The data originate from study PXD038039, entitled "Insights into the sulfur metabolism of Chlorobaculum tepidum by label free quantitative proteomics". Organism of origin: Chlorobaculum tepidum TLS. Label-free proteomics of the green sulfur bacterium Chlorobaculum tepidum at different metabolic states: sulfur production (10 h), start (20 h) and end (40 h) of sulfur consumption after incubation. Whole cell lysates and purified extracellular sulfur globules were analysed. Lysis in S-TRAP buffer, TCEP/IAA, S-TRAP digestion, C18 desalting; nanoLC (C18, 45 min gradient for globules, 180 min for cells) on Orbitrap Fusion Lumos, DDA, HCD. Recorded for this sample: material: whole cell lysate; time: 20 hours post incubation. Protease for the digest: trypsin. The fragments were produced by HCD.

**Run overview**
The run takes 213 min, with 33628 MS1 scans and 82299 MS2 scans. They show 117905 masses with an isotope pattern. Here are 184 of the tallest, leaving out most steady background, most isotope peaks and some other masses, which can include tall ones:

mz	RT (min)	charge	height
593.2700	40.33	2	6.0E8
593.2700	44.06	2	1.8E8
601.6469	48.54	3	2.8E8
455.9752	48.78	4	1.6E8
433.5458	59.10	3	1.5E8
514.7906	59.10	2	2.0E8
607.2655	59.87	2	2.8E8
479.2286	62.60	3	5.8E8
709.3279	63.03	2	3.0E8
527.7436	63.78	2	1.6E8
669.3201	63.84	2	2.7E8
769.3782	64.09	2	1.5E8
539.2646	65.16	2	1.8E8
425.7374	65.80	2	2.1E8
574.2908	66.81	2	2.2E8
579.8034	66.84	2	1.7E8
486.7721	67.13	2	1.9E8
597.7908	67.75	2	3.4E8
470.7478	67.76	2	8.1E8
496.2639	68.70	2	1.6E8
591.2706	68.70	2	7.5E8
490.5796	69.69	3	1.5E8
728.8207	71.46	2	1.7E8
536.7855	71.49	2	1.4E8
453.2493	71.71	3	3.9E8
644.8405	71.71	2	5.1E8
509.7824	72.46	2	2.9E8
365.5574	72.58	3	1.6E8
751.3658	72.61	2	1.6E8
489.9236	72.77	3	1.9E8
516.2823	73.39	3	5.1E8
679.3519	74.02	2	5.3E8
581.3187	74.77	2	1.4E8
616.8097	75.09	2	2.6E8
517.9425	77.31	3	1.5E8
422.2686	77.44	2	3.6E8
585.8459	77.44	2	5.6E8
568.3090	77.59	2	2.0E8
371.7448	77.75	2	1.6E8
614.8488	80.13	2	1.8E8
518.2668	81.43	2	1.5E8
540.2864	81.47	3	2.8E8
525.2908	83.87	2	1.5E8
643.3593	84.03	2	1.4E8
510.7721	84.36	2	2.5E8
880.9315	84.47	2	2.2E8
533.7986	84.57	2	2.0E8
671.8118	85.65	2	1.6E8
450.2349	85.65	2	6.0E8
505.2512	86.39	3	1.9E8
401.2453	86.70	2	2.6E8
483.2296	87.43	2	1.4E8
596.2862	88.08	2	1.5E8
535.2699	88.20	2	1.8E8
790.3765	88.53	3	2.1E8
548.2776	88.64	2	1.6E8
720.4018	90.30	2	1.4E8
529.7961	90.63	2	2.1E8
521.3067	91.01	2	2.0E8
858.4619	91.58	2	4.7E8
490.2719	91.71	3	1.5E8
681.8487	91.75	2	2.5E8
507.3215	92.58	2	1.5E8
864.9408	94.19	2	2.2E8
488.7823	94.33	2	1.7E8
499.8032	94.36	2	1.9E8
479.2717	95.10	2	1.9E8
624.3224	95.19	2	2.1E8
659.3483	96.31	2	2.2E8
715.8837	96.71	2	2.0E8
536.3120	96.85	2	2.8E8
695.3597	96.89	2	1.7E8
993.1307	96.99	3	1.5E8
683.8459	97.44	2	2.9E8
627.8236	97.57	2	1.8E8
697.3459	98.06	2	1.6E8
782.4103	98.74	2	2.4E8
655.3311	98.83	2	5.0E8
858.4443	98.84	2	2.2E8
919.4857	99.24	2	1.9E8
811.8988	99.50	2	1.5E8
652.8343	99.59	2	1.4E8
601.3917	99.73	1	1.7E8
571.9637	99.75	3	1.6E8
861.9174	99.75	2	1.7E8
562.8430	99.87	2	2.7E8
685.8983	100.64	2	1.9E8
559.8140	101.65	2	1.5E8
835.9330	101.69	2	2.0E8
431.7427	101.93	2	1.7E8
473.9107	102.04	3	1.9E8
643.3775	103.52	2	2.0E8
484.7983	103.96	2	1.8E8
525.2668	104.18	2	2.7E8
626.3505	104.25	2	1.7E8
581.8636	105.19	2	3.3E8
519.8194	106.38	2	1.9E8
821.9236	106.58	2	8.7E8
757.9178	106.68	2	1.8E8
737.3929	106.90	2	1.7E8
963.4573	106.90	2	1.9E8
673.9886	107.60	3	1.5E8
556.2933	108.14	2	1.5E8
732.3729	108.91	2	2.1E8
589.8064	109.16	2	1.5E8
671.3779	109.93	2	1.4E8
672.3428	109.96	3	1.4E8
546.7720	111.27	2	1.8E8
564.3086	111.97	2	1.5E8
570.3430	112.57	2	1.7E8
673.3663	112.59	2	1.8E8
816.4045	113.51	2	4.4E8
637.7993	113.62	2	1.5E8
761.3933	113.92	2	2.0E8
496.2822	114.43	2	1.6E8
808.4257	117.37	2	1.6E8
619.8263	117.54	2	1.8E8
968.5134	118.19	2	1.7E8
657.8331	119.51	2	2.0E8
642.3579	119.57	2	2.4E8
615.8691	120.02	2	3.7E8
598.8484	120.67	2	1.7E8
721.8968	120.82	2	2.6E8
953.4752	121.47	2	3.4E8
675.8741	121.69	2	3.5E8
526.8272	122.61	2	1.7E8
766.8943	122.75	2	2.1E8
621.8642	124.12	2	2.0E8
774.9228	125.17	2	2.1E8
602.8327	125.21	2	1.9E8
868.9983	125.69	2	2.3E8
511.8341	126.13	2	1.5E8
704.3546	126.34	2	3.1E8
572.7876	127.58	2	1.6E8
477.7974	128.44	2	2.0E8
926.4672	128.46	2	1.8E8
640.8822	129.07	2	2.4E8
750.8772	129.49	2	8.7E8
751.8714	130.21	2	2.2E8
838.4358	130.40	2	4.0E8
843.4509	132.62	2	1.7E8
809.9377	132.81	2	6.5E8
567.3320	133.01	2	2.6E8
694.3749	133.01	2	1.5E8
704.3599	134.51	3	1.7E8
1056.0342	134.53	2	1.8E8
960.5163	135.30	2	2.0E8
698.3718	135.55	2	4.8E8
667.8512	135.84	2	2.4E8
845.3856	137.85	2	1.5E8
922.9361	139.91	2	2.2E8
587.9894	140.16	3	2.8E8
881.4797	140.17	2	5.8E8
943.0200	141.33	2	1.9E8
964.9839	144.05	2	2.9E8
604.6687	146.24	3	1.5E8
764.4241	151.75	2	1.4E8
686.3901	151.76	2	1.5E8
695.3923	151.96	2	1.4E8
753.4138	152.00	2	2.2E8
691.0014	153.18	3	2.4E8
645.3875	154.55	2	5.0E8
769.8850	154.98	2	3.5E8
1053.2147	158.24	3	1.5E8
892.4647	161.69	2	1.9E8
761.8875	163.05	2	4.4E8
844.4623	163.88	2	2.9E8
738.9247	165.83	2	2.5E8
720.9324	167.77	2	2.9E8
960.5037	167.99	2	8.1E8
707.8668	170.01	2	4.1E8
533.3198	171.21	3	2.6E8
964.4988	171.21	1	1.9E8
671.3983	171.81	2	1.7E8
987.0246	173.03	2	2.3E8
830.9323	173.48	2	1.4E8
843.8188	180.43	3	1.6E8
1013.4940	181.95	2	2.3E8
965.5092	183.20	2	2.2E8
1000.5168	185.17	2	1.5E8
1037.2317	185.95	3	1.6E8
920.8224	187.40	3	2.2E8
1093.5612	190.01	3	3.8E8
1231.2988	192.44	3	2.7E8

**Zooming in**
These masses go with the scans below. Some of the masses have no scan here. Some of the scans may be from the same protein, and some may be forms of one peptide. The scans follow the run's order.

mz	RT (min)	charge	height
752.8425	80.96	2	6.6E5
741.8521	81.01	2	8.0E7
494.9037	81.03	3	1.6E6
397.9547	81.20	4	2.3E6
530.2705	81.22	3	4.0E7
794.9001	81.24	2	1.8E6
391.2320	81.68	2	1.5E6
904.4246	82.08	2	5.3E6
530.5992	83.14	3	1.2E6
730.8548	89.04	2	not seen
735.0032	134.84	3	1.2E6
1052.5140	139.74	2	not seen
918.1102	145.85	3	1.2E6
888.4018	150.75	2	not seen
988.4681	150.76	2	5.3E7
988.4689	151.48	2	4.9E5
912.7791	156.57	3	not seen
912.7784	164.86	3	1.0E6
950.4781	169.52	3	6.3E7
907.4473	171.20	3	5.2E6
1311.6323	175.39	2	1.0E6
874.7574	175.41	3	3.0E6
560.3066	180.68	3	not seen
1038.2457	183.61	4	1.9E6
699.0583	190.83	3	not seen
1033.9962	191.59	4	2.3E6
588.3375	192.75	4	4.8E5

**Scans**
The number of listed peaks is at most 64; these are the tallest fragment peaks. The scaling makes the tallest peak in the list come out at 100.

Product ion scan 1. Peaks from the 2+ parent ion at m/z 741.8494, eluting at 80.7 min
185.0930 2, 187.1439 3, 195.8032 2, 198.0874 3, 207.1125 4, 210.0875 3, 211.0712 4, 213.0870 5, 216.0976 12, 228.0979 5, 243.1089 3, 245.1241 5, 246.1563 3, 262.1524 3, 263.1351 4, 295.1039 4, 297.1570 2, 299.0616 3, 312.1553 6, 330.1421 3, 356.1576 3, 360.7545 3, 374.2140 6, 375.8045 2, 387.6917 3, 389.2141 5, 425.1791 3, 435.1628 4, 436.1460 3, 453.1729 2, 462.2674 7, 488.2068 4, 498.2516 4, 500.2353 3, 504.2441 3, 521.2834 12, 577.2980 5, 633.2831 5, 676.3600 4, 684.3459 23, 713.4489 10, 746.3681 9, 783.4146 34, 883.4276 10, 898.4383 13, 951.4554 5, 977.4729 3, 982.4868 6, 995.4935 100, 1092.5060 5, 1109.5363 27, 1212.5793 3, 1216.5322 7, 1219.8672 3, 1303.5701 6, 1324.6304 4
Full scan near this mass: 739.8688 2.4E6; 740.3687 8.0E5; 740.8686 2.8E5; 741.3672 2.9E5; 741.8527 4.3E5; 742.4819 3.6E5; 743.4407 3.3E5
Likeliest peptide: GTSQNPDVYFQAR (99%)
Source protein: Pyruvate flavodoxin/ferrodoxin oxidoreductase (nifJ, Q8KC02)
Explained peaks: 246.1563 y2, 374.2140 y3, 521.2834 y4, 684.3459 y5, 783.4146 y6, 898.4383 y7, 995.4935 y8, 498.2516 y8++, 1109.5363 y9, 1324.6304 y11, 488.2068 b5, 1092.5060 y9-NH3, 228.0979 b3-H2O, 356.1576 b4-H2O, 185.0930 internal PD-CO, 198.0874 internal SQ-H2O, 213.0870 internal PD, 216.0976 internal SQ, 243.1089 internal QN, 312.1553 internal PDV, 330.1421 internal SQN

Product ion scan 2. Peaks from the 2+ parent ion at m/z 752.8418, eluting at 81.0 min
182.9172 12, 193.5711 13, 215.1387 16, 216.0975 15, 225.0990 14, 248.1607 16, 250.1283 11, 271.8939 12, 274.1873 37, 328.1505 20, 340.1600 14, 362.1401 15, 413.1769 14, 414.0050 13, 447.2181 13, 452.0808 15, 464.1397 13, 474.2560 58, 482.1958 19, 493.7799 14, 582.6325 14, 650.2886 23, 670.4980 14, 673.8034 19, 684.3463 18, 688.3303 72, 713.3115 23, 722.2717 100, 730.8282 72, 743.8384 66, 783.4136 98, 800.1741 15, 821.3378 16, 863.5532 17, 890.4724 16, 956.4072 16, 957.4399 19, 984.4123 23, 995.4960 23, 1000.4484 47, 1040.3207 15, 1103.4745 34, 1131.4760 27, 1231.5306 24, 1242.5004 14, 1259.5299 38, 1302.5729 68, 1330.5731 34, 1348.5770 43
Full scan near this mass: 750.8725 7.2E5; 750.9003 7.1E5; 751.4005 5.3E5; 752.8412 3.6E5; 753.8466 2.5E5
Likeliest peptide: GTSQNPDVYFQAR, carrying a sodium ion in place of a proton (+21.982 Da) at an undetermined site (90%)
Source protein: Pyruvate flavodoxin/ferrodoxin oxidoreductase (nifJ, Q8KC02)
Explained peaks: 684.3463 y5, 783.4136 y6, 673.8034 y11++, 722.2717 b7, 821.3378 b8, 984.4123 b9, 1131.4760 b10, 1259.5299 b11, 1330.5731 b12, 1000.4484 y8-NH3, 1242.5004 b11-NH3, 956.4072 a9, 1103.4745 a10, 1231.5306 a11, 1302.5729 a12, 743.8384 p-H2O++, 340.1600 internal QNP

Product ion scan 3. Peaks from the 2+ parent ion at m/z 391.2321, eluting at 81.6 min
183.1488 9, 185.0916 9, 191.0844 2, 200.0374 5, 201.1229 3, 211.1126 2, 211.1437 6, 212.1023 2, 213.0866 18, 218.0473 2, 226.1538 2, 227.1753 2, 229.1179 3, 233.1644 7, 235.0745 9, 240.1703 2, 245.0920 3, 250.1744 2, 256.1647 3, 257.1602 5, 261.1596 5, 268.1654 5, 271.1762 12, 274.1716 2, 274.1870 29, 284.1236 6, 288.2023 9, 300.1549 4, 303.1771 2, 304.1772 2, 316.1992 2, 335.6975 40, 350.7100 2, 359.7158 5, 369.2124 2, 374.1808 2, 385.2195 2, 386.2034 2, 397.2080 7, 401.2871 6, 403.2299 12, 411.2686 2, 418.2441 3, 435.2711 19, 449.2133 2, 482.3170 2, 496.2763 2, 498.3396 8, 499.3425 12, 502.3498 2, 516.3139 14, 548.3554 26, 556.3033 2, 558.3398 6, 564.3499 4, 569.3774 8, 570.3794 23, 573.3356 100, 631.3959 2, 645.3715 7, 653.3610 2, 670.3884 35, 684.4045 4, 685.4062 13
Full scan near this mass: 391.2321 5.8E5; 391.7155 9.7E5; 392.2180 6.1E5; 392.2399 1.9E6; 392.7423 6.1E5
Likeliest peptide: PDAPIIR (75%)
Source protein: Pyruvate flavodoxin/ferrodoxin oxidoreductase (nifJ, Q8KC02), if the peptide is right
Explained peaks: 288.2023 y2, 401.2871 y3, 498.3396 y4, 569.3774 y5, 684.4045 y6, 213.0866 b2, 284.1236 b3, 271.1762 y2-NH3, 185.0916 a2

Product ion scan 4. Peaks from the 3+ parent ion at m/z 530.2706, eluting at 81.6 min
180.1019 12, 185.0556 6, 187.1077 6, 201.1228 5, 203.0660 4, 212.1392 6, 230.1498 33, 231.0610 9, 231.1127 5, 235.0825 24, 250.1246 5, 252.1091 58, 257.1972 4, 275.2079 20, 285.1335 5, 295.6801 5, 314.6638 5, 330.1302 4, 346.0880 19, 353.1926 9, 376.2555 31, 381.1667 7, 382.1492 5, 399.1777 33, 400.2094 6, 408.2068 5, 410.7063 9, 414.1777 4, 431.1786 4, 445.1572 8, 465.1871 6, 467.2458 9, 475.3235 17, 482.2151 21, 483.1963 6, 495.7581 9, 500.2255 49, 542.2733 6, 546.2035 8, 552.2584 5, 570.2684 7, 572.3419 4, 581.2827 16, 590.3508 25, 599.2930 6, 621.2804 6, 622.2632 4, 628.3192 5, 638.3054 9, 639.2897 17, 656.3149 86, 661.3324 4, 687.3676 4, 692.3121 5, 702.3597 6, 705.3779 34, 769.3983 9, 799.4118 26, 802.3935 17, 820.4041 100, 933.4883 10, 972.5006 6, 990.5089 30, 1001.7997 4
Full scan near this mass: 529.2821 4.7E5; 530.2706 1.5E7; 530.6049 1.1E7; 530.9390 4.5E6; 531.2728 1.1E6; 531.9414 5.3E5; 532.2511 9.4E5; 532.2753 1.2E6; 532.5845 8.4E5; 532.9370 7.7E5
Likeliest peptide: NHFTVGIDDDVTKK (99%)
Source protein: Pyruvate flavodoxin/ferrodoxin oxidoreductase (nifJ, Q8KC02)
Explained peaks: 275.2079 y2, 376.2555 y3, 475.3235 y4, 590.3508 y5, 295.6801 y5++, 705.3779 y6, 353.1926 y6++, 820.4041 y7, 410.7063 y7++, 933.4883 y8, 467.2458 y8++, 990.5089 y9, 495.7581 y9++, 252.1091 b2, 399.1777 b3, 500.2255 b4, 599.2930 b5, 656.3149 b6, 769.3983 b7, 257.1972 y2-H2O, 572.3419 y5-H2O, 687.3676 y6-H2O, 802.3935 y7-H2O, 972.5006 y9-H2O, 235.0825 b2-NH3, 381.1667 b3-H2O, 382.1492 b3-NH3, 482.2151 b4-H2O, 483.1963 b4-NH3, 581.2827 b5-H2O, 638.3054 b6-H2O, 639.2897 b6-NH3, 628.3192 a6, 201.1228 internal TV, 203.0660 internal DD-CO, 212.1392 internal TK-H2O, 230.1498 internal TK, 231.0610 internal DD, 285.1335 internal HF, 330.1302 internal DDV, 346.0880 internal DDD, 431.1786 internal DDVT, 445.1572 internal DDDV

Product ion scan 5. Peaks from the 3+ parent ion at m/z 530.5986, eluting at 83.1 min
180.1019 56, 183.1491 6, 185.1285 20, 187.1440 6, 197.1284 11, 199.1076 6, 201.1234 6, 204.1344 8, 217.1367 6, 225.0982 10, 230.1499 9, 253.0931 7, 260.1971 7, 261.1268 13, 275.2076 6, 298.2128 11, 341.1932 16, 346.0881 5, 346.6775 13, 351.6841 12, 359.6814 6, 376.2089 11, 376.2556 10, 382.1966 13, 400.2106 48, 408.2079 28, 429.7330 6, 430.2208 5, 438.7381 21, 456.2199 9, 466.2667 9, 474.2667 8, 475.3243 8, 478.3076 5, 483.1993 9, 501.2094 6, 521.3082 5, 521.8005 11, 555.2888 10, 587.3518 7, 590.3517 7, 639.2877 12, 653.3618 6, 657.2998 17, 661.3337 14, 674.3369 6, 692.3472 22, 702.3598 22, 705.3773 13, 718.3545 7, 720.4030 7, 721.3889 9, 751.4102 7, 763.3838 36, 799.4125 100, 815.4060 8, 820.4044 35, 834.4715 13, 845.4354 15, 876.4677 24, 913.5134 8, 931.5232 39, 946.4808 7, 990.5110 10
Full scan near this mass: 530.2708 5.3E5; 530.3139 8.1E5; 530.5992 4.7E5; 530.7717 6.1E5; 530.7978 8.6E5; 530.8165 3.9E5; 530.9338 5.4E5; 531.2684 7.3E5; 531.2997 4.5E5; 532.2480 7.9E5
Relative to scan 4, this peptide measures about 0.98 Da heavier. The peaks in common include scan 4's y2, y3, y4, y5, y6, y7 and y9. Shifted by that mass: that scan's b2 to 253.0931, b4 to 501.2094, b6 to 657.2998.
Likeliest peptide: N[Deamidated]HFTVGIDDDVTKK (98%)
Source protein: Pyruvate flavodoxin/ferrodoxin oxidoreductase (nifJ, Q8KC02)
Explained peaks: 275.2076 y2, 376.2556 y3, 475.3243 y4, 590.3517 y5, 705.3773 y6, 820.4044 y7, 990.5110 y9, 253.0931 b2, 501.2094 b4, 657.2998 b6, 483.1993 b4-H2O, 639.2877 b6-H2O, 225.0982 a2

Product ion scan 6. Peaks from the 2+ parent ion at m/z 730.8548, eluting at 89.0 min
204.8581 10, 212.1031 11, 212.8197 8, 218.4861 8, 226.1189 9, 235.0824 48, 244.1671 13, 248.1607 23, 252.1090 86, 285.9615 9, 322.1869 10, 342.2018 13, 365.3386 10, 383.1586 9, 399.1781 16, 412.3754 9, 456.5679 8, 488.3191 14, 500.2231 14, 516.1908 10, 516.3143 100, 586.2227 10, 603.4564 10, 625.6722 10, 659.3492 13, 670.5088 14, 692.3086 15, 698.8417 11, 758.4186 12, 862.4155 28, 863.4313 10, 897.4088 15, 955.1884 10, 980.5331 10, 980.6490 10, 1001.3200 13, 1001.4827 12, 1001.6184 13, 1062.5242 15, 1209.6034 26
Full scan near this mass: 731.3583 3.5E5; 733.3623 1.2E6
Relative to scan 4, the neutral mass is about 128.09 Da lighter. Shared peaks include scan 4's b2, b3 and b4. Moved by the same mass: scan 4's y3 to 248.1607 (y2 here), y7 to 692.3086 (y6 here), y9 to 862.4155 (y8 here).
Likeliest peptide: NHFTVGIDDDVTK (99%)
Source protein: Pyruvate flavodoxin/ferrodoxin oxidoreductase (nifJ, Q8KC02)
Explained peaks: 248.1607 y2, 692.3086 y6, 862.4155 y8, 1062.5242 y10, 1209.6034 y11, 252.1090 b2, 399.1781 b3, 500.2231 b4, 235.0824 b2-NH3

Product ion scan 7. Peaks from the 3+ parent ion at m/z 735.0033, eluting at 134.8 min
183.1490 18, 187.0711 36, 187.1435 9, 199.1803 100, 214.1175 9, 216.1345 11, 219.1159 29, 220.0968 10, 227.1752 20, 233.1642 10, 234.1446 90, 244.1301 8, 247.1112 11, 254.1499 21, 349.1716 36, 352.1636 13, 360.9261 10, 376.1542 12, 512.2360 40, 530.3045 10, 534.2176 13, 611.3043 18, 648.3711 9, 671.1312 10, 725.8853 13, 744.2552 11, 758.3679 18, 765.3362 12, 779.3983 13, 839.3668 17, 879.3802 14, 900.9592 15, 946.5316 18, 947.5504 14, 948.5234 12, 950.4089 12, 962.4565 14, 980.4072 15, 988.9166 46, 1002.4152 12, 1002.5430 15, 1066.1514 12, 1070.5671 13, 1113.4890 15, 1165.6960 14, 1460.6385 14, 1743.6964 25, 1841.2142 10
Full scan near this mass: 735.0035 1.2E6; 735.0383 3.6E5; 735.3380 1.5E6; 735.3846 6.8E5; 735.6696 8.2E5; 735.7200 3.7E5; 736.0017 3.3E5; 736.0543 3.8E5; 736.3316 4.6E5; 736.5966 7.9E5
Likeliest peptide: IIGENTDNYAQGFFVYDSK + a sodium ion in place of a proton (+21.982 Da) (site open) (90%)
Source protein: Pyruvate flavodoxin/ferrodoxin oxidoreductase (nifJ, Q8KC02)
Explained peaks: 234.1446 y2, 349.1716 y3, 512.2360 y4, 611.3043 y5, 758.3679 y6, 962.4565 y8, 988.9166 y17++, 227.1752 b2, 765.3362 b7, 879.3802 b8, 1113.4890 b10, 216.1345 y2-H2O, 980.4072 y17-NH3++, 199.1803 a2, 352.1636 internal GFF

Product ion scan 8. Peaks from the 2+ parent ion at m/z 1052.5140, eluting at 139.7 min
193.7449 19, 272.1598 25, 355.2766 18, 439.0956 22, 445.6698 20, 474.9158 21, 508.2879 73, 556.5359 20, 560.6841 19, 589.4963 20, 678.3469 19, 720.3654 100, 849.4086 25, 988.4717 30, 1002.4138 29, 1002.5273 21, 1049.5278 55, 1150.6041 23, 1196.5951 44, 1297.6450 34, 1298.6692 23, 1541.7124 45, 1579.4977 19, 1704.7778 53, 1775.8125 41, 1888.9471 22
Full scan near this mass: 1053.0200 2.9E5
Likeliest peptide: KSLAYDETFSIEPDSVFR (99%)
Source protein: Pyruvate flavodoxin/ferrodoxin oxidoreductase (nifJ, Q8KC02)
Explained peaks: 508.2879 y4, 720.3654 y6, 849.4086 y7, 1049.5278 y9, 1196.5951 y10, 1297.6450 y11, 1541.7124 y13, 1704.7778 y14, 1775.8125 y15, 988.4717 y17++, 678.3469 b6, 272.1598 internal SLA

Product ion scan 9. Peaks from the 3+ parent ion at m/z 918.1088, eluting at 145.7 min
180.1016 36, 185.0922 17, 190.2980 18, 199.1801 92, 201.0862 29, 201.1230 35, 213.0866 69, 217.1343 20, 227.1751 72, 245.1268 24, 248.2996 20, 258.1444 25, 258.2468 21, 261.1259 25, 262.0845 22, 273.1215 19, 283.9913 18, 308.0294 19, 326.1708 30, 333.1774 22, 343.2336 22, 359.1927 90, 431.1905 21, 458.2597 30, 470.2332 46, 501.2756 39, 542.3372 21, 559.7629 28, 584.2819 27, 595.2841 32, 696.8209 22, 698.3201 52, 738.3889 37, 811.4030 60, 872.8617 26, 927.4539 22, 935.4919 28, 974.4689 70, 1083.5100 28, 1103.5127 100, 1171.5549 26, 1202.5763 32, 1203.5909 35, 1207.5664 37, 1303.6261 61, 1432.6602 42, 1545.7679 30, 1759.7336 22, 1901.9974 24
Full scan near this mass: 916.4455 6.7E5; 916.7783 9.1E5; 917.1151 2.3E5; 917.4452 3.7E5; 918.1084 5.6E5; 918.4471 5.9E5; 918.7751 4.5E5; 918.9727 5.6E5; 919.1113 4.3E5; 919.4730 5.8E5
Likeliest peptide: IIIM[Oxidation]M[Oxidation]GSGAETALETVEYLNNHGEK (99%)
Source protein: Pyruvate flavodoxin/ferrodoxin oxidoreductase (nifJ, Q8KC02)
Explained peaks: 333.1774 y3, 470.2332 y4, 584.2819 y5, 698.3201 y6, 811.4030 y7, 974.4689 y8, 1103.5127 y9, 1202.5763 y10, 1303.6261 y11, 1432.6602 y12, 1545.7679 y13, 227.1751 b2, 1207.5664 b12, 258.1444 y2-H2O, 199.1801 a2, 201.0862 internal AE, 201.1230 internal TV, 261.1259 internal IM[Oxidation], 273.1215 internal GSGA

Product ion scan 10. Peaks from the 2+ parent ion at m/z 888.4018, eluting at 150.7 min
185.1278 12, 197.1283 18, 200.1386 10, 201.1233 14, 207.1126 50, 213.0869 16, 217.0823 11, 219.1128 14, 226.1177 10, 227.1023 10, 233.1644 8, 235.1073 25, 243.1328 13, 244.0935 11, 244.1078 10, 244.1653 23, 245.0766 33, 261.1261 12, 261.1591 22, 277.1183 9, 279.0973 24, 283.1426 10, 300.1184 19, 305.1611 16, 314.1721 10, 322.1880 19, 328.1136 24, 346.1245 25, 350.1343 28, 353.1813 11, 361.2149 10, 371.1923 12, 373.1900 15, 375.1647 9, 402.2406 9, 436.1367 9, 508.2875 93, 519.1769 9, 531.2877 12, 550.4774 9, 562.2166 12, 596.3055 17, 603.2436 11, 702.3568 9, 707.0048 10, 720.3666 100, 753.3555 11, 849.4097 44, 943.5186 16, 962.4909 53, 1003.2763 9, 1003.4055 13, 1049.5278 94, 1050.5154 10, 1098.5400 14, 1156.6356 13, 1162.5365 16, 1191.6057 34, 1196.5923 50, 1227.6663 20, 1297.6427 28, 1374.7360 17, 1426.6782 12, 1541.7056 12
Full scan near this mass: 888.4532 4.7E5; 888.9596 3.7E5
Relative to scan 8, the neutral mass is about 328.22 Da lighter. The peaks in common include scan 8's y4, y6, y7, y9, y10, y11 and y13.
Likeliest peptide: AYDETFSIEPDSVFR (90%)
Source protein: Pyruvate flavodoxin/ferrodoxin oxidoreductase (nifJ, Q8KC02)
Explained peaks: 322.1880 y2, 508.2875 y4, 720.3666 y6, 849.4097 y7, 962.4909 y8, 1049.5278 y9, 1196.5923 y10, 1297.6427 y11, 1426.6782 y12, 1541.7056 y13, 235.1073 b2, 350.1343 b3, 305.1611 y2-NH3, 702.3568 y6-H2O, 562.2166 b5-H2O, 207.1126 a2, 201.1233 internal SI, 213.0869 internal PD, 217.0823 internal DE-CO, 227.1023 internal EP, 243.1328 internal IE, 245.0766 internal DE, 279.0973 internal YD, 300.1184 internal PDS, 328.1136 internal DET-H2O, 346.1245 internal DET

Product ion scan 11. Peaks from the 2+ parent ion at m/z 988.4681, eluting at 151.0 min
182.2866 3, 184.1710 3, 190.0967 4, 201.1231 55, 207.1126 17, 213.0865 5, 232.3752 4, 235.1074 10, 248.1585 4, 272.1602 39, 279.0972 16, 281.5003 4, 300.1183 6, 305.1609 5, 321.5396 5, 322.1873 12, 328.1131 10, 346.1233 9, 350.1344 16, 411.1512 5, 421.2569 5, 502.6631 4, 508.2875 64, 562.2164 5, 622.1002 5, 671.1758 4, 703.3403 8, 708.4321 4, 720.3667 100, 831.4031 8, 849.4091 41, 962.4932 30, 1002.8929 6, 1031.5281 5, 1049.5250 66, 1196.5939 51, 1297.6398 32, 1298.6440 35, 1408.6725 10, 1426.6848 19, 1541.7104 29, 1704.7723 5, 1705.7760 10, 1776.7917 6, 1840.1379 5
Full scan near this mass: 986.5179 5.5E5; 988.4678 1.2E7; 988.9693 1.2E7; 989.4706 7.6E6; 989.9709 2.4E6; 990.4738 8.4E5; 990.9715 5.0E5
Against scan 8, this peptide measures about 128.09 Da lighter. Shared peaks include scan 8's y4, y6, y7, y9, y10, y11, y13 and y14.
Likeliest peptide: SLAYDETFSIEPDSVFR (99%)
Source protein: Pyruvate flavodoxin/ferrodoxin oxidoreductase (nifJ, Q8KC02)
Explained peaks: 322.1873 y2, 421.2569 y3, 508.2875 y4, 720.3667 y6, 849.4091 y7, 962.4932 y8, 1049.5250 y9, 1196.5939 y10, 1297.6398 y11, 1426.6848 y12, 1541.7104 y13, 1704.7723 y14, 201.1231 b2, 272.1602 b3, 305.1609 y2-NH3, 703.3403 y6-NH3, 831.4031 y7-H2O, 1408.6725 y12-H2O, 207.1126 internal AY-CO, 213.0865 internal PD, 235.1074 internal AY, 279.0972 internal YD, 300.1183 internal PDS, 328.1131 internal DET-H2O, 346.1233 internal DET, 350.1344 internal AYD, 1298.6440 y11 iso1, 1705.7760 y14 iso1

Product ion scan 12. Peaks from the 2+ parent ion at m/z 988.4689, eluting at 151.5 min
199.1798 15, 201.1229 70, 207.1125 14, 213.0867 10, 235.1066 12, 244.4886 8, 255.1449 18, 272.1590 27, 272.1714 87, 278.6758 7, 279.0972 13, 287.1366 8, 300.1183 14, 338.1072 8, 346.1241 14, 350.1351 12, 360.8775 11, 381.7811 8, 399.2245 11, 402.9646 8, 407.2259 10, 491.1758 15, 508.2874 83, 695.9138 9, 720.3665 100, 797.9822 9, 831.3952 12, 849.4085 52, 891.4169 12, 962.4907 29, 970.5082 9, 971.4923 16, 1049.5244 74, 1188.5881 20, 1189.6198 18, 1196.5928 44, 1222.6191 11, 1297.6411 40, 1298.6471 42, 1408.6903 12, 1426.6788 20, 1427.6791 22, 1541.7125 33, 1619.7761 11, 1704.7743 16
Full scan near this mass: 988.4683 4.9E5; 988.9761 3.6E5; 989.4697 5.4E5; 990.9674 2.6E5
The same precursor as scan 11. Recurring here: that scan's y7, y8, y9, y10, y11, y12, y13 and y14.
Likeliest peptide: SLAYDETFSIEPDSVFR (99%)
Source protein: Pyruvate flavodoxin/ferrodoxin oxidoreductase (nifJ, Q8KC02)
Explained peaks: 508.2874 y4, 720.3665 y6, 849.4085 y7, 962.4907 y8, 1049.5244 y9, 1196.5928 y10, 1297.6411 y11, 1426.6788 y12, 1541.7125 y13, 1704.7743 y14, 201.1229 b2, 272.1590 b3, 831.3952 y7-H2O, 207.1125 internal AY-CO, 213.0867 internal PD, 235.1066 internal AY, 279.0972 internal YD, 300.1183 internal PDS, 346.1241 internal DET, 350.1351 internal AYD, 1298.6471 y11 iso1, 1427.6791 y12 iso1

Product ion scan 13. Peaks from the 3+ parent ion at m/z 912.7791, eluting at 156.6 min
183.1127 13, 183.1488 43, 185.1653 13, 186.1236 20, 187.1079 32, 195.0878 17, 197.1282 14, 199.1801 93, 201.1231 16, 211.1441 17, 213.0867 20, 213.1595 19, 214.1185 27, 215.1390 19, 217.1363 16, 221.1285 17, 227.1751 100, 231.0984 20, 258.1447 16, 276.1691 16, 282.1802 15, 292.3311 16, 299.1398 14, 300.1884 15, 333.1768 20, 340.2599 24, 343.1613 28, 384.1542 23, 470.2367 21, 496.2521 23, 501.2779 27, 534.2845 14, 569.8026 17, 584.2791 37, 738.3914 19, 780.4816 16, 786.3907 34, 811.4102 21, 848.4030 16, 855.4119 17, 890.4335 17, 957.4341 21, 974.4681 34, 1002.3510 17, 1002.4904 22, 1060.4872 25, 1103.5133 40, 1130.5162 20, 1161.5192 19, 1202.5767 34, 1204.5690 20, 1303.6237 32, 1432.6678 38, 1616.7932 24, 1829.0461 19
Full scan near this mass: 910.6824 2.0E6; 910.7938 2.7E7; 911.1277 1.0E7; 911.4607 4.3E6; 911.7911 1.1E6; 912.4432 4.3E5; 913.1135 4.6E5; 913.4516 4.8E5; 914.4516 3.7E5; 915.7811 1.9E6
Relative to scan 9, the neutral mass is about 15.99 Da lighter. The peaks in common include scan 9's y4, y5, y7, y8, y9, y10, y11 and y12.
Likeliest peptide: IIIMM[Oxidation]GSGAETALETVEYLNNHGEK (65%) / IIIM[Oxidation]MGSGAETALETVEYLNNHGEK (35%)
Too few site-determining ions to place the modification firmly.
Source protein: Pyruvate flavodoxin/ferrodoxin oxidoreductase (nifJ, Q8KC02)
Explained peaks, assuming the first: 333.1768 y3, 470.2367 y4, 584.2791 y5, 811.4102 y7, 974.4681 y8, 1103.5133 y9, 1202.5767 y10, 1303.6237 y11, 1432.6678 y12, 1616.7932 y14, 227.1751 b2, 340.2599 b3, 258.1447 y2-H2O, 957.4341 y8-NH3, 199.1801 a2, 183.1127 internal TV-H2O, 195.0878 internal HG, 201.1231 internal TV, 213.0867 internal ET-H2O, 231.0984 internal ET

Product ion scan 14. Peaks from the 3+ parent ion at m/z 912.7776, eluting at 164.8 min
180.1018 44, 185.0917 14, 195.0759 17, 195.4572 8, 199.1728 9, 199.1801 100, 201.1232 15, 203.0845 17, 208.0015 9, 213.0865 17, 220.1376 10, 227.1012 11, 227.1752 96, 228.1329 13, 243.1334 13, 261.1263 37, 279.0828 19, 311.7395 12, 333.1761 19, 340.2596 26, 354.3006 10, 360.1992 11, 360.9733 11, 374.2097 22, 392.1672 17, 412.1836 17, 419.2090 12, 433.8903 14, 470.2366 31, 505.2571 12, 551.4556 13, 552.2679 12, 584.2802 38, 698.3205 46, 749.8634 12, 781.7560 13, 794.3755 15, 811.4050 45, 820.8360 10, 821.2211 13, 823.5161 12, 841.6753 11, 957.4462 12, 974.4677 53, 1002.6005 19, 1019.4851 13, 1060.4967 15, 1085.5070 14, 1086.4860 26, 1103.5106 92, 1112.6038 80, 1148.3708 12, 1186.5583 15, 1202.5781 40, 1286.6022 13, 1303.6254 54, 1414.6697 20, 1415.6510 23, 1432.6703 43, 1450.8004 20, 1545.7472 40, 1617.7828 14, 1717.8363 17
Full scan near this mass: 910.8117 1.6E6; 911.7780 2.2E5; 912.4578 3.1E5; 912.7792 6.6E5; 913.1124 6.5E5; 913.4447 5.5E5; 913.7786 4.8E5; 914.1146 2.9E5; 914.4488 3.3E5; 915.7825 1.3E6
Compared with scan 9, this peptide measures about 15.99 Da lighter. The peaks in common include scan 9's y6, y7, y8, y9, y10, y11, y12 and y13.
Likeliest peptide: IIIMM[Oxidation]GSGAETALETVEYLNNHGEK (65%) / IIIM[Oxidation]MGSGAETALETVEYLNNHGEK (30%)
Too few site-determining ions to place the modification firmly.
Source protein: Pyruvate flavodoxin/ferrodoxin oxidoreductase (nifJ, Q8KC02)
Explained peaks, assuming the first: 333.1761 y3, 470.2366 y4, 584.2802 y5, 698.3205 y6, 811.4050 y7, 974.4677 y8, 1103.5106 y9, 1202.5781 y10, 1303.6254 y11, 1432.6703 y12, 1545.7472 y13, 1717.8363 y15, 227.1752 b2, 340.2596 b3, 1019.4851 b10, 794.3755 y7-NH3, 957.4462 y8-NH3, 1085.5070 y9-H2O, 1086.4860 y9-NH3, 1286.6022 y11-NH3, 1414.6697 y12-H2O, 1415.6510 y12-NH3, 199.1801 a2, 201.1232 internal TV, 228.1329 internal LN, 243.1334 internal LE, 279.0828 internal MM[Oxidation], 392.1672 internal IMM[Oxidation]

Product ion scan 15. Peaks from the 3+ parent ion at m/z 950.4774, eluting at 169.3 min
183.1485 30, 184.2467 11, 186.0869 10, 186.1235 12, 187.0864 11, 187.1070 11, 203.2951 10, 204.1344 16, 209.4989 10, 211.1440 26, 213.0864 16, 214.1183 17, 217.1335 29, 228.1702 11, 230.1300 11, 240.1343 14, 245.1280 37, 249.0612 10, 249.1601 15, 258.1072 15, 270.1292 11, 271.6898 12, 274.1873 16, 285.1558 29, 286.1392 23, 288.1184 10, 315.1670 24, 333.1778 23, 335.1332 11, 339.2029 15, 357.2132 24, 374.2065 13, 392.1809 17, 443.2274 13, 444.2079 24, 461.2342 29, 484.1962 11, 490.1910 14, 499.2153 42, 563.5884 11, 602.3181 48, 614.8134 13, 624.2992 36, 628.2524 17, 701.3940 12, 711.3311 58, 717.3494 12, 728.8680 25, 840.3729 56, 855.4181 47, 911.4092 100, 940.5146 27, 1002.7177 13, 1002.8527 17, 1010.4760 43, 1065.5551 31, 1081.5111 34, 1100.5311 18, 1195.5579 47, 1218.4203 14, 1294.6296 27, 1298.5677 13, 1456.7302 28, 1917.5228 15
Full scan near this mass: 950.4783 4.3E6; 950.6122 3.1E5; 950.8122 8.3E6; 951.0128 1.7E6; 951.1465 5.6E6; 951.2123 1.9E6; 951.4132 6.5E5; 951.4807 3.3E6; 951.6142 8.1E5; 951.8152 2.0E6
Likeliest peptide: VKEPGSAGEPLYLDVVNAVAESYQEGK (99%)
Source protein: Pyruvate flavodoxin/ferrodoxin oxidoreductase (nifJ, Q8KC02)
Explained peaks: 204.1344 y2, 333.1778 y3, 461.2342 y4, 624.2992 y5, 711.3311 y6, 840.3729 y7, 911.4092 y8, 1010.4760 y9, 1081.5111 y10, 1195.5579 y11, 1294.6296 y12, 228.1702 b2, 357.2132 b3, 855.4181 b9, 1065.5551 b11, 614.8134 b12++, 1456.7302 b14, 728.8680 b14++, 186.1235 y2-H2O, 187.1070 y2-NH3, 315.1670 y3-H2O, 443.2274 y4-H2O, 444.2079 y4-NH3, 211.1440 b2-NH3, 339.2029 b3-H2O, 186.0869 internal NA, 214.1183 internal VN, 258.1072 internal QE, 285.1558 internal VNA, 288.1184 internal AES, 374.2065 internal PLY, 392.1809 internal YLD, 499.2153 internal PGSAGE, 602.3181 internal PLYLD

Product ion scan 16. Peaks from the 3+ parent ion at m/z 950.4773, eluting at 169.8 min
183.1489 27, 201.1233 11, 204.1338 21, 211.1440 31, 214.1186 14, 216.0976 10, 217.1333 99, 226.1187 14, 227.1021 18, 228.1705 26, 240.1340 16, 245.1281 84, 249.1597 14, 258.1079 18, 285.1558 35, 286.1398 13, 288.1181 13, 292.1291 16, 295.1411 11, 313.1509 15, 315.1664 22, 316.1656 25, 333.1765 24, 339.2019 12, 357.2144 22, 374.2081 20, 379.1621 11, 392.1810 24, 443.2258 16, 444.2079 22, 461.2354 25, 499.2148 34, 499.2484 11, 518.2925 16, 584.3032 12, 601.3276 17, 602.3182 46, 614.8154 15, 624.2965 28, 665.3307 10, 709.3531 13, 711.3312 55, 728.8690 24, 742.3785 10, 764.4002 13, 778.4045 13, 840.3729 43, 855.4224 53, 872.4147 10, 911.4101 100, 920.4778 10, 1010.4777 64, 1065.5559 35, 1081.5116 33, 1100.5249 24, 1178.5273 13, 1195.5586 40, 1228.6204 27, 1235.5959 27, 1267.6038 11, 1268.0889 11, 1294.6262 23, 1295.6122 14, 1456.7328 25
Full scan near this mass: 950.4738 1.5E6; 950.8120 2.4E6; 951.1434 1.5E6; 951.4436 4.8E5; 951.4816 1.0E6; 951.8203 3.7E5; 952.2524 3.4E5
The same precursor as scan 15. Recurring here: scan 15's y5, y6, y7, y8, y9, y10, y11 and y12.
Likeliest peptide: VKEPGSAGEPLYLDVVNAVAESYQEGK (99%)
Source protein: Pyruvate flavodoxin/ferrodoxin oxidoreductase (nifJ, Q8KC02)
Explained peaks: 204.1338 y2, 333.1765 y3, 461.2354 y4, 624.2965 y5, 711.3312 y6, 840.3729 y7, 911.4101 y8, 1010.4777 y9, 1081.5116 y10, 1195.5586 y11, 1294.6262 y12, 228.1705 b2, 357.2144 b3, 855.4224 b9, 1065.5559 b11, 1228.6204 b12, 614.8154 b12++, 1456.7328 b14, 728.8690 b14++, 778.4045 b15++, 920.4778 b18++, 315.1664 y3-H2O, 443.2258 y4-H2O, 444.2079 y4-NH3, 1178.5273 y11-NH3, 211.1440 b2-NH3, 339.2019 b3-H2O, 709.3531 b8-NH3, 214.1186 internal VN, 216.0976 internal GSA, 227.1021 internal EP, 258.1079 internal QE, 285.1558 internal VNA, 288.1181 internal AES, 292.1291 internal YQ, 313.1509 internal PGSA, 374.2081 internal PLY, 379.1621 internal SYQ, 392.1810 internal YLD, 499.2148 internal PGSAGE, 602.3182 internal PLYLD

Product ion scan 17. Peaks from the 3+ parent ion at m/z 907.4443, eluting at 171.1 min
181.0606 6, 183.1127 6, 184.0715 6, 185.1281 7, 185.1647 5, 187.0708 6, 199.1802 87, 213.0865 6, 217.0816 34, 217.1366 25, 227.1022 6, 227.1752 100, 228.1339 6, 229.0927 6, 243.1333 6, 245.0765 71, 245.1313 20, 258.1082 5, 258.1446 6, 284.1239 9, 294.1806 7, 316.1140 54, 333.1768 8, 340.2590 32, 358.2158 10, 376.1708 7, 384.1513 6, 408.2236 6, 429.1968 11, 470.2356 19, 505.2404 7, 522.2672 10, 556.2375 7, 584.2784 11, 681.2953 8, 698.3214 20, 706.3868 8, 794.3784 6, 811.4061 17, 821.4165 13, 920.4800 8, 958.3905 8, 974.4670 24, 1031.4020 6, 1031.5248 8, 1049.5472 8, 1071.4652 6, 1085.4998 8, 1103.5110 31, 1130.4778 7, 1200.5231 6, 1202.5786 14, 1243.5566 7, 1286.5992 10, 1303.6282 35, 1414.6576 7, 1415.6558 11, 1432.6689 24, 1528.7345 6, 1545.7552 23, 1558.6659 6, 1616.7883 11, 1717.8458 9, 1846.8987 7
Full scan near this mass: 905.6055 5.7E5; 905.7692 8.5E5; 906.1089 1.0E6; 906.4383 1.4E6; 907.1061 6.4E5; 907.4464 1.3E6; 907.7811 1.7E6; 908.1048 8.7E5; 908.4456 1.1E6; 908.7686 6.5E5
Relative to scan 9, the neutral mass is about 31.99 Da lighter. Recurring here: scan 9's y6, y7, y8, y9, y10, y11, y12 and y13.
Likeliest peptide: IIIMMGSGAETALETVEYLNNHGEK (99%)
Source protein: Pyruvate flavodoxin/ferrodoxin oxidoreductase (nifJ, Q8KC02)
Explained peaks: 333.1768 y3, 470.2356 y4, 584.2784 y5, 698.3214 y6, 811.4061 y7, 974.4670 y8, 1103.5110 y9, 1202.5786 y10, 1303.6282 y11, 1432.6689 y12, 1545.7552 y13, 1616.7883 y14, 1717.8458 y15, 227.1752 b2, 340.2590 b3, 258.1446 y2-H2O, 681.2953 y6-NH3, 794.3784 y7-NH3, 1085.4998 y9-H2O, 1286.5992 y11-NH3, 1414.6576 y12-H2O, 1415.6558 y12-NH3, 1528.7345 y13-NH3, 199.1802 a2, 185.1281 internal AL, 187.0708 internal GE, 217.1366 internal IM-CO, 228.1339 internal LN, 229.0927 internal NN, 243.1333 internal LE, 245.1313 internal IM, 258.1082 internal GAE, 358.2158 internal IIM, 376.1708 internal IMM, 505.2404 internal YLNN

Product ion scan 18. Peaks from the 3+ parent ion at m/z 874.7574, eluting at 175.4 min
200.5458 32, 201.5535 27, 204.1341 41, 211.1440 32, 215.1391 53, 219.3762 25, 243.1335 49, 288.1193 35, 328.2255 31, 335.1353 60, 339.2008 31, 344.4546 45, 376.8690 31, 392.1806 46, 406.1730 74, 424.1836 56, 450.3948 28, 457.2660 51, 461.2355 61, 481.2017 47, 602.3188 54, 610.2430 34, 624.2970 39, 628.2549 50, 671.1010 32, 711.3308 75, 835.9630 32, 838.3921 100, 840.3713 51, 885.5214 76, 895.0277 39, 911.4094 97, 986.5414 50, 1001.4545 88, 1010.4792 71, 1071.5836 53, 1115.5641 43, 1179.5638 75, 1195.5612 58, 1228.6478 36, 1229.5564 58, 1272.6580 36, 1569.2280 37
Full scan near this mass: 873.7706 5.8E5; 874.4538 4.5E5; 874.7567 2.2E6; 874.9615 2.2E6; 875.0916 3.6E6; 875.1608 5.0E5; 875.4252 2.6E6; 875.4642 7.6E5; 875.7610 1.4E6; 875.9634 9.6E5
Compared with scan 16, the neutral mass is about 227.16 Da lighter. The peaks in common include scan 16's y2, y4, y5, y6, y7, y8, y9 and y11. Moved by the same mass: that scan's b9 to 628.2549 (b7 here), b11 to 838.3921 (b9 here), b12 to 1001.4545 (b10 here), b14 to 1229.5564 (b12 here).
Likeliest peptide: EPGSAGEPLYLDVVNAVAESYQEGK (99%)
Source protein: Pyruvate flavodoxin/ferrodoxin oxidoreductase (nifJ, Q8KC02)
Explained peaks: 204.1341 y2, 461.2355 y4, 624.2970 y5, 711.3308 y6, 840.3713 y7, 911.4094 y8, 1010.4792 y9, 1195.5612 y11, 628.2549 b7, 838.3921 b9, 1001.4545 b10, 1229.5564 b12, 424.1836 b5-H2O, 481.2017 b6-H2O, 610.2430 b7-H2O, 211.1440 internal PL, 288.1193 internal AES, 392.1806 internal YLD, 602.3188 internal PLYLD

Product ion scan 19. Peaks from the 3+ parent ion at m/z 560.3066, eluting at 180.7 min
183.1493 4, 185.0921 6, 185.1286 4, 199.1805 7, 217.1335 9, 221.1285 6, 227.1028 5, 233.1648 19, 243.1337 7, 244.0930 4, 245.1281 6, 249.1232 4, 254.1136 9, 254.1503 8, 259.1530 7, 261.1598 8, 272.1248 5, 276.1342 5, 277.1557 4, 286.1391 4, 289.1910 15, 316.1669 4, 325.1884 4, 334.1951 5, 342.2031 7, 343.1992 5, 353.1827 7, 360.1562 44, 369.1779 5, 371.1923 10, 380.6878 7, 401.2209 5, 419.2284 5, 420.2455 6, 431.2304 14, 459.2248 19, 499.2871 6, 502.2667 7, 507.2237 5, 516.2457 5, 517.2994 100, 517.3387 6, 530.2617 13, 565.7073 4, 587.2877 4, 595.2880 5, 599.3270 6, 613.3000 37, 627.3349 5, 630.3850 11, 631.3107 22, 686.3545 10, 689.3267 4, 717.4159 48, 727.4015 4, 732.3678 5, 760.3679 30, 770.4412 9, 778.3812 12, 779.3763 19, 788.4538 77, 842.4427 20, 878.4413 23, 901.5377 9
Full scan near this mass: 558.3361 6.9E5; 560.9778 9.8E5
Likeliest peptide: PFDVATFIASLPSSVK (99%)
Source protein: Pyruvate flavodoxin/ferrodoxin oxidoreductase (nifJ, Q8KC02)
Explained peaks: 420.2455 y4, 517.2994 y5, 259.1530 y5++, 630.3850 y6, 717.4159 y7, 788.4538 y8, 901.5377 y9, 245.1281 b2, 360.1562 b3, 459.2248 b4, 530.2617 b5, 631.3107 b6, 778.3812 b7, 499.2871 y5-H2O, 770.4412 y8-H2O, 613.3000 b6-H2O, 760.3679 b7-H2O, 217.1335 a2, 431.2304 a4, 502.2667 a5, 185.0921 internal PS, 185.1286 internal IA, 221.1285 internal TF-CO, 233.1648 internal FI-CO, 249.1232 internal TF, 254.1136 internal PSS-H2O, 261.1598 internal FI, 272.1248 internal PSS, 286.1391 internal DVA, 371.1923 internal PSSV, 419.2284 internal VATF

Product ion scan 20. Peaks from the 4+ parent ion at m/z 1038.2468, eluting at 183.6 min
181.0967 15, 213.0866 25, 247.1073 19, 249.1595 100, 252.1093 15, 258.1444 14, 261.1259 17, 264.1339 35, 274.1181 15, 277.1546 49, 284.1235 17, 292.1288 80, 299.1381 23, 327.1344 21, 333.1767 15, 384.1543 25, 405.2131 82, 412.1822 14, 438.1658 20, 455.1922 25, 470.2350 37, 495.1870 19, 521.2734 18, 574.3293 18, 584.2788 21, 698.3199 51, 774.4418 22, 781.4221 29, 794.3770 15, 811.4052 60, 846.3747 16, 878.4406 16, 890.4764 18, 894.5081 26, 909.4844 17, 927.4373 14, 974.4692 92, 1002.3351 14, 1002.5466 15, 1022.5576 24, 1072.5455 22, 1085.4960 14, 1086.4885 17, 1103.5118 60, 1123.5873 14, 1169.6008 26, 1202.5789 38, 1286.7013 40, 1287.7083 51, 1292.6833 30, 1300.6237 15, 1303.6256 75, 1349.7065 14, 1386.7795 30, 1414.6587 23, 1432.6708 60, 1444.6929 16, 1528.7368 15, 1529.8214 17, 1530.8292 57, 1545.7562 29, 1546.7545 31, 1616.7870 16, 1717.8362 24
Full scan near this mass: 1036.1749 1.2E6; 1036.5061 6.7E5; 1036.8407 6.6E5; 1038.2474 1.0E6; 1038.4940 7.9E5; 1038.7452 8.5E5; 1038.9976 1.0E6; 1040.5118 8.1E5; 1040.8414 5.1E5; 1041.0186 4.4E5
Likeliest peptide: LYQYYGAPDADRIIIM[Oxidation]MGSGAETALETVEYLNNHGEK with an M+1 precursor (45%) / LYQYYGAPDADRIIIMM[Oxidation]GSGAETALETVEYLNNHGEK with an M+1 precursor (45%)
Too few site-determining ions to place the modification firmly.
Source protein: Pyruvate flavodoxin/ferrodoxin oxidoreductase (nifJ, Q8KC02)
Explained peaks, assuming the first: 333.1767 y3, 470.2350 y4, 584.2788 y5, 698.3199 y6, 811.4052 y7, 974.4692 y8, 1103.5118 y9, 1202.5789 y10, 1303.6256 y11, 1432.6708 y12, 1545.7562 y13, 1616.7870 y14, 1717.8362 y15, 277.1546 b2, 405.2131 b3, 258.1444 y2-H2O, 794.3770 y7-NH3, 1085.4960 y9-H2O, 1086.4885 y9-NH3, 1414.6587 y12-H2O, 1528.7368 y13-NH3, 249.1595 a2, 213.0866 internal PD, 252.1093 internal NH, 261.1259 internal IM[Oxidation], 264.1339 internal YQ-CO, 284.1235 internal APD, 292.1288 internal YQ, 299.1381 internal YY-CO, 327.1344 internal YY, 384.1543 internal YYG, 455.1922 internal YQY, 1546.7545 y13 iso1

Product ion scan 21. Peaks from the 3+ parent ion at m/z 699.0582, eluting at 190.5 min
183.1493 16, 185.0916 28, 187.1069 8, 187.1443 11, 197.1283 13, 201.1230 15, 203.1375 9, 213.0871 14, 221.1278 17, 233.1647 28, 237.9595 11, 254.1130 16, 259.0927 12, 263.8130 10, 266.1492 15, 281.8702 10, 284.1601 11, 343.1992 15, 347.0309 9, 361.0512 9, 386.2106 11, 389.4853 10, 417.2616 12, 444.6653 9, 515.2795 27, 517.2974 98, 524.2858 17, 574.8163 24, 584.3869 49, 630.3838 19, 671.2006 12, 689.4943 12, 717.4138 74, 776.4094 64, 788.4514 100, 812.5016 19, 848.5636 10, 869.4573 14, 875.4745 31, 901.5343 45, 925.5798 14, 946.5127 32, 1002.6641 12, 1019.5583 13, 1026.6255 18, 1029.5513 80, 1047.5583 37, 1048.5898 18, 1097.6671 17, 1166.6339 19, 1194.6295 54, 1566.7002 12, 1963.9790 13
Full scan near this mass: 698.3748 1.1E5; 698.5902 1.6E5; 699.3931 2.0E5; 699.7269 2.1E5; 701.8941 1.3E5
Compared with scan 19, this peptide measures about 416.25 Da heavier. The peaks in common include scan 19's y5, y6, y7, y8 and y9. Moved by the same mass: that scan's b3 to 776.4094 (b6 here), b4 to 875.4745 (b7 here), b5 to 946.5127 (b8 here), b6 to 1047.5583 (b9 here), b7 to 1194.6295 (b10 here).
Likeliest peptide: LFRPFDVATFIASLPSSVK (99%)
Source protein: Pyruvate flavodoxin/ferrodoxin oxidoreductase (nifJ, Q8KC02)
Explained peaks: 517.2974 y5, 630.3838 y6, 717.4138 y7, 788.4514 y8, 901.5343 y9, 417.2616 b3, 776.4094 b6, 875.4745 b7, 946.5127 b8, 1047.5583 b9, 524.2858 b9++, 1194.6295 b10, 1029.5513 b9-H2O, 515.2795 b9-H2O++, 233.1647 a2, 1166.6339 a10, 185.0916 internal PS, 187.1069 internal SV, 201.1230 internal SL

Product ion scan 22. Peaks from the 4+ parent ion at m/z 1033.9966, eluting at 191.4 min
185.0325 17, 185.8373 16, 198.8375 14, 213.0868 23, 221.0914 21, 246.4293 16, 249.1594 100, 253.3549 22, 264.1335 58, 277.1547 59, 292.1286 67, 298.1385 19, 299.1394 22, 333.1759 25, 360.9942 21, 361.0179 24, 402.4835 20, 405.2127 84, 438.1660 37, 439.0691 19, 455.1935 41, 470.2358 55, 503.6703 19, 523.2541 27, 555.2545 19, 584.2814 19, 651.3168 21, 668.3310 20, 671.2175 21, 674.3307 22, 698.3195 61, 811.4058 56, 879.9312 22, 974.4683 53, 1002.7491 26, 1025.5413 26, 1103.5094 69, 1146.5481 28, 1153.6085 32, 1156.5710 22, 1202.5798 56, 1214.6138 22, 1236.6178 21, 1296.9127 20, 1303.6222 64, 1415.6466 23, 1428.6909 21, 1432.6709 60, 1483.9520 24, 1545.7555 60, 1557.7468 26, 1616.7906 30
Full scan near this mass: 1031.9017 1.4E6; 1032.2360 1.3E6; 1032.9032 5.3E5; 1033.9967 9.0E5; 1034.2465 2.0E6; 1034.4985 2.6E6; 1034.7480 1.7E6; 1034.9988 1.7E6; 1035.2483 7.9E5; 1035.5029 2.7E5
Relative to scan 17, this peptide measures about 1412.65 Da heavier. The peaks in common include that scan's y7, y8, y9, y10, y11, y12, y13 and y14.
Likeliest peptide: LYQYYGAPDADRIIIMMGSGAETALETVEYLNNHGEK (90%)
Source protein: Pyruvate flavodoxin/ferrodoxin oxidoreductase (nifJ, Q8KC02)
Explained peaks: 333.1759 y3, 470.2358 y4, 584.2814 y5, 698.3195 y6, 811.4058 y7, 974.4683 y8, 1103.5094 y9, 1202.5798 y10, 1303.6222 y11, 1432.6709 y12, 1545.7555 y13, 1616.7906 y14, 277.1547 b2, 405.2127 b3, 1415.6466 y12-NH3, 249.1594 a2, 213.0868 internal PD, 221.0914 internal YG, 264.1335 internal YQ-CO, 292.1286 internal YQ, 455.1935 internal YQY, 555.2545 internal PDADR, 668.3310 internal PDADRI

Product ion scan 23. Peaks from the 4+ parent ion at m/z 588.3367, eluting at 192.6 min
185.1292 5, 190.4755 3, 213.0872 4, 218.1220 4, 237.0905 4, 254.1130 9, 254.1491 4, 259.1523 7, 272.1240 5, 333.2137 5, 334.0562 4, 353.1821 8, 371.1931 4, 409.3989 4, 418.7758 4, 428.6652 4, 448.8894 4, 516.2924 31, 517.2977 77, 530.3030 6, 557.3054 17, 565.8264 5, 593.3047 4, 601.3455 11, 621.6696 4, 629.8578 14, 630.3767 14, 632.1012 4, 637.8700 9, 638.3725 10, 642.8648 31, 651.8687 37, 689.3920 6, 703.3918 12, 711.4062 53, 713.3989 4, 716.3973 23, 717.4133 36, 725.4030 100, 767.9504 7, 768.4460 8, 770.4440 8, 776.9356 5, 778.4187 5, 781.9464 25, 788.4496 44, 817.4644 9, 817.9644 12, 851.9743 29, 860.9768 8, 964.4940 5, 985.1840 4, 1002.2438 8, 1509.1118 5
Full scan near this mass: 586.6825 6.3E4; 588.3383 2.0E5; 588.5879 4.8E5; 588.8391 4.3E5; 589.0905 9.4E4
Against scan 21, this peptide measures about 255.16 Da heavier. The peaks in common include that scan's y5, y6, y7 and y8. Shifted by that mass, divided by the ion's charge: scan 21's b9++ to 651.8687 (b11++ here).
Likeliest peptide: VRLFRPFDVATFIASLPSSVK (99%)
Source protein: Pyruvate flavodoxin/ferrodoxin oxidoreductase (nifJ, Q8KC02)
Explained peaks: 333.2137 y3, 517.2977 y5, 259.1523 y5++, 630.3767 y6, 717.4133 y7, 788.4496 y8, 516.2924 b8++, 565.8264 b9++, 601.3455 b10++, 651.8687 b11++, 725.4030 b12++, 781.9464 b13++, 817.4644 b14++, 860.9768 b15++, 770.4440 y8-H2O, 642.8648 b11-H2O++, 716.3973 b12-H2O++, 851.9743 b15-H2O++, 185.1292 internal IA, 254.1130 internal PSS-H2O, 272.1240 internal PSS, 371.1931 internal PSSV, 817.9644 b14++ iso1

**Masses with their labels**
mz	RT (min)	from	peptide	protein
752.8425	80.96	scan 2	GTSQNPDVYFQAR plus a sodium ion in place of a proton (+21.982 Da), site not determined	nifJ
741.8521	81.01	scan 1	GTSQNPDVYFQAR	nifJ
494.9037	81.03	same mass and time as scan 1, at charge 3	GTSQNPDVYFQAR	nifJ
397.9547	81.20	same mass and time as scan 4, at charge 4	NHFTVGIDDDVTKK	nifJ
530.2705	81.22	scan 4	NHFTVGIDDDVTKK	nifJ
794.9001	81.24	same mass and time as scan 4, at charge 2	NHFTVGIDDDVTKK	nifJ
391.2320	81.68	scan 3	PDAPIIR (uncertain)	nifJ, if the peptide is right
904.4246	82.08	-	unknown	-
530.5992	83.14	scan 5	N[Deamidated]HFTVGIDDDVTKK	nifJ
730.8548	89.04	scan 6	NHFTVGIDDDVTK	nifJ
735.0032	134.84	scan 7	IIGENTDNYAQGFFVYDSK with a sodium ion in place of a proton (+21.982 Da) (unlocalised)	nifJ
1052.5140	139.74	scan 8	KSLAYDETFSIEPDSVFR	nifJ
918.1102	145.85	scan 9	IIIM[Oxidation]M[Oxidation]GSGAETALETVEYLNNHGEK	nifJ
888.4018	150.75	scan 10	AYDETFSIEPDSVFR	nifJ
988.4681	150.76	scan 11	SLAYDETFSIEPDSVFR	nifJ
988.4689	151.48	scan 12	SLAYDETFSIEPDSVFR	nifJ
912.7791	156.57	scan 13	IIIMM[Oxidation]GSGAETALETVEYLNNHGEK (site uncertain)	nifJ
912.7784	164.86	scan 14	IIIMM[Oxidation]GSGAETALETVEYLNNHGEK (site uncertain)	nifJ
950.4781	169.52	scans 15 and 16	VKEPGSAGEPLYLDVVNAVAESYQEGK	nifJ
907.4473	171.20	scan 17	IIIMMGSGAETALETVEYLNNHGEK	nifJ
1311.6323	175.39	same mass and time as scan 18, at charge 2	EPGSAGEPLYLDVVNAVAESYQEGK	nifJ
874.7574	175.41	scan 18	EPGSAGEPLYLDVVNAVAESYQEGK	nifJ
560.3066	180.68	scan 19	PFDVATFIASLPSSVK	nifJ
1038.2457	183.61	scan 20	LYQYYGAPDADRIIIM[Oxidation]MGSGAETALETVEYLNNHGEK with an M+1 precursor (site uncertain)	nifJ
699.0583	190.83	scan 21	LFRPFDVATFIASLPSSVK	nifJ
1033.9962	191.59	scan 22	LYQYYGAPDADRIIIMMGSGAETALETVEYLNNHGEK	nifJ
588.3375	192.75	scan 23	VRLFRPFDVATFIASLPSSVK	nifJ

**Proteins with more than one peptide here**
- Scans 1, 2, 4, 5, 6, 7, 8, 9, 10, 11, 12, 13, 14, 15, 16, 17, 18, 19, 20, 21, 22 and 23: 14 peptides of Pyruvate flavodoxin/ferrodoxin oxidoreductase (nifJ, Q8KC02). These scans cover residues 217-229, 260-296, 302-322, 330-356, 394-424 and 445-463 of its 1185 residues. Scan 3 may belong here too.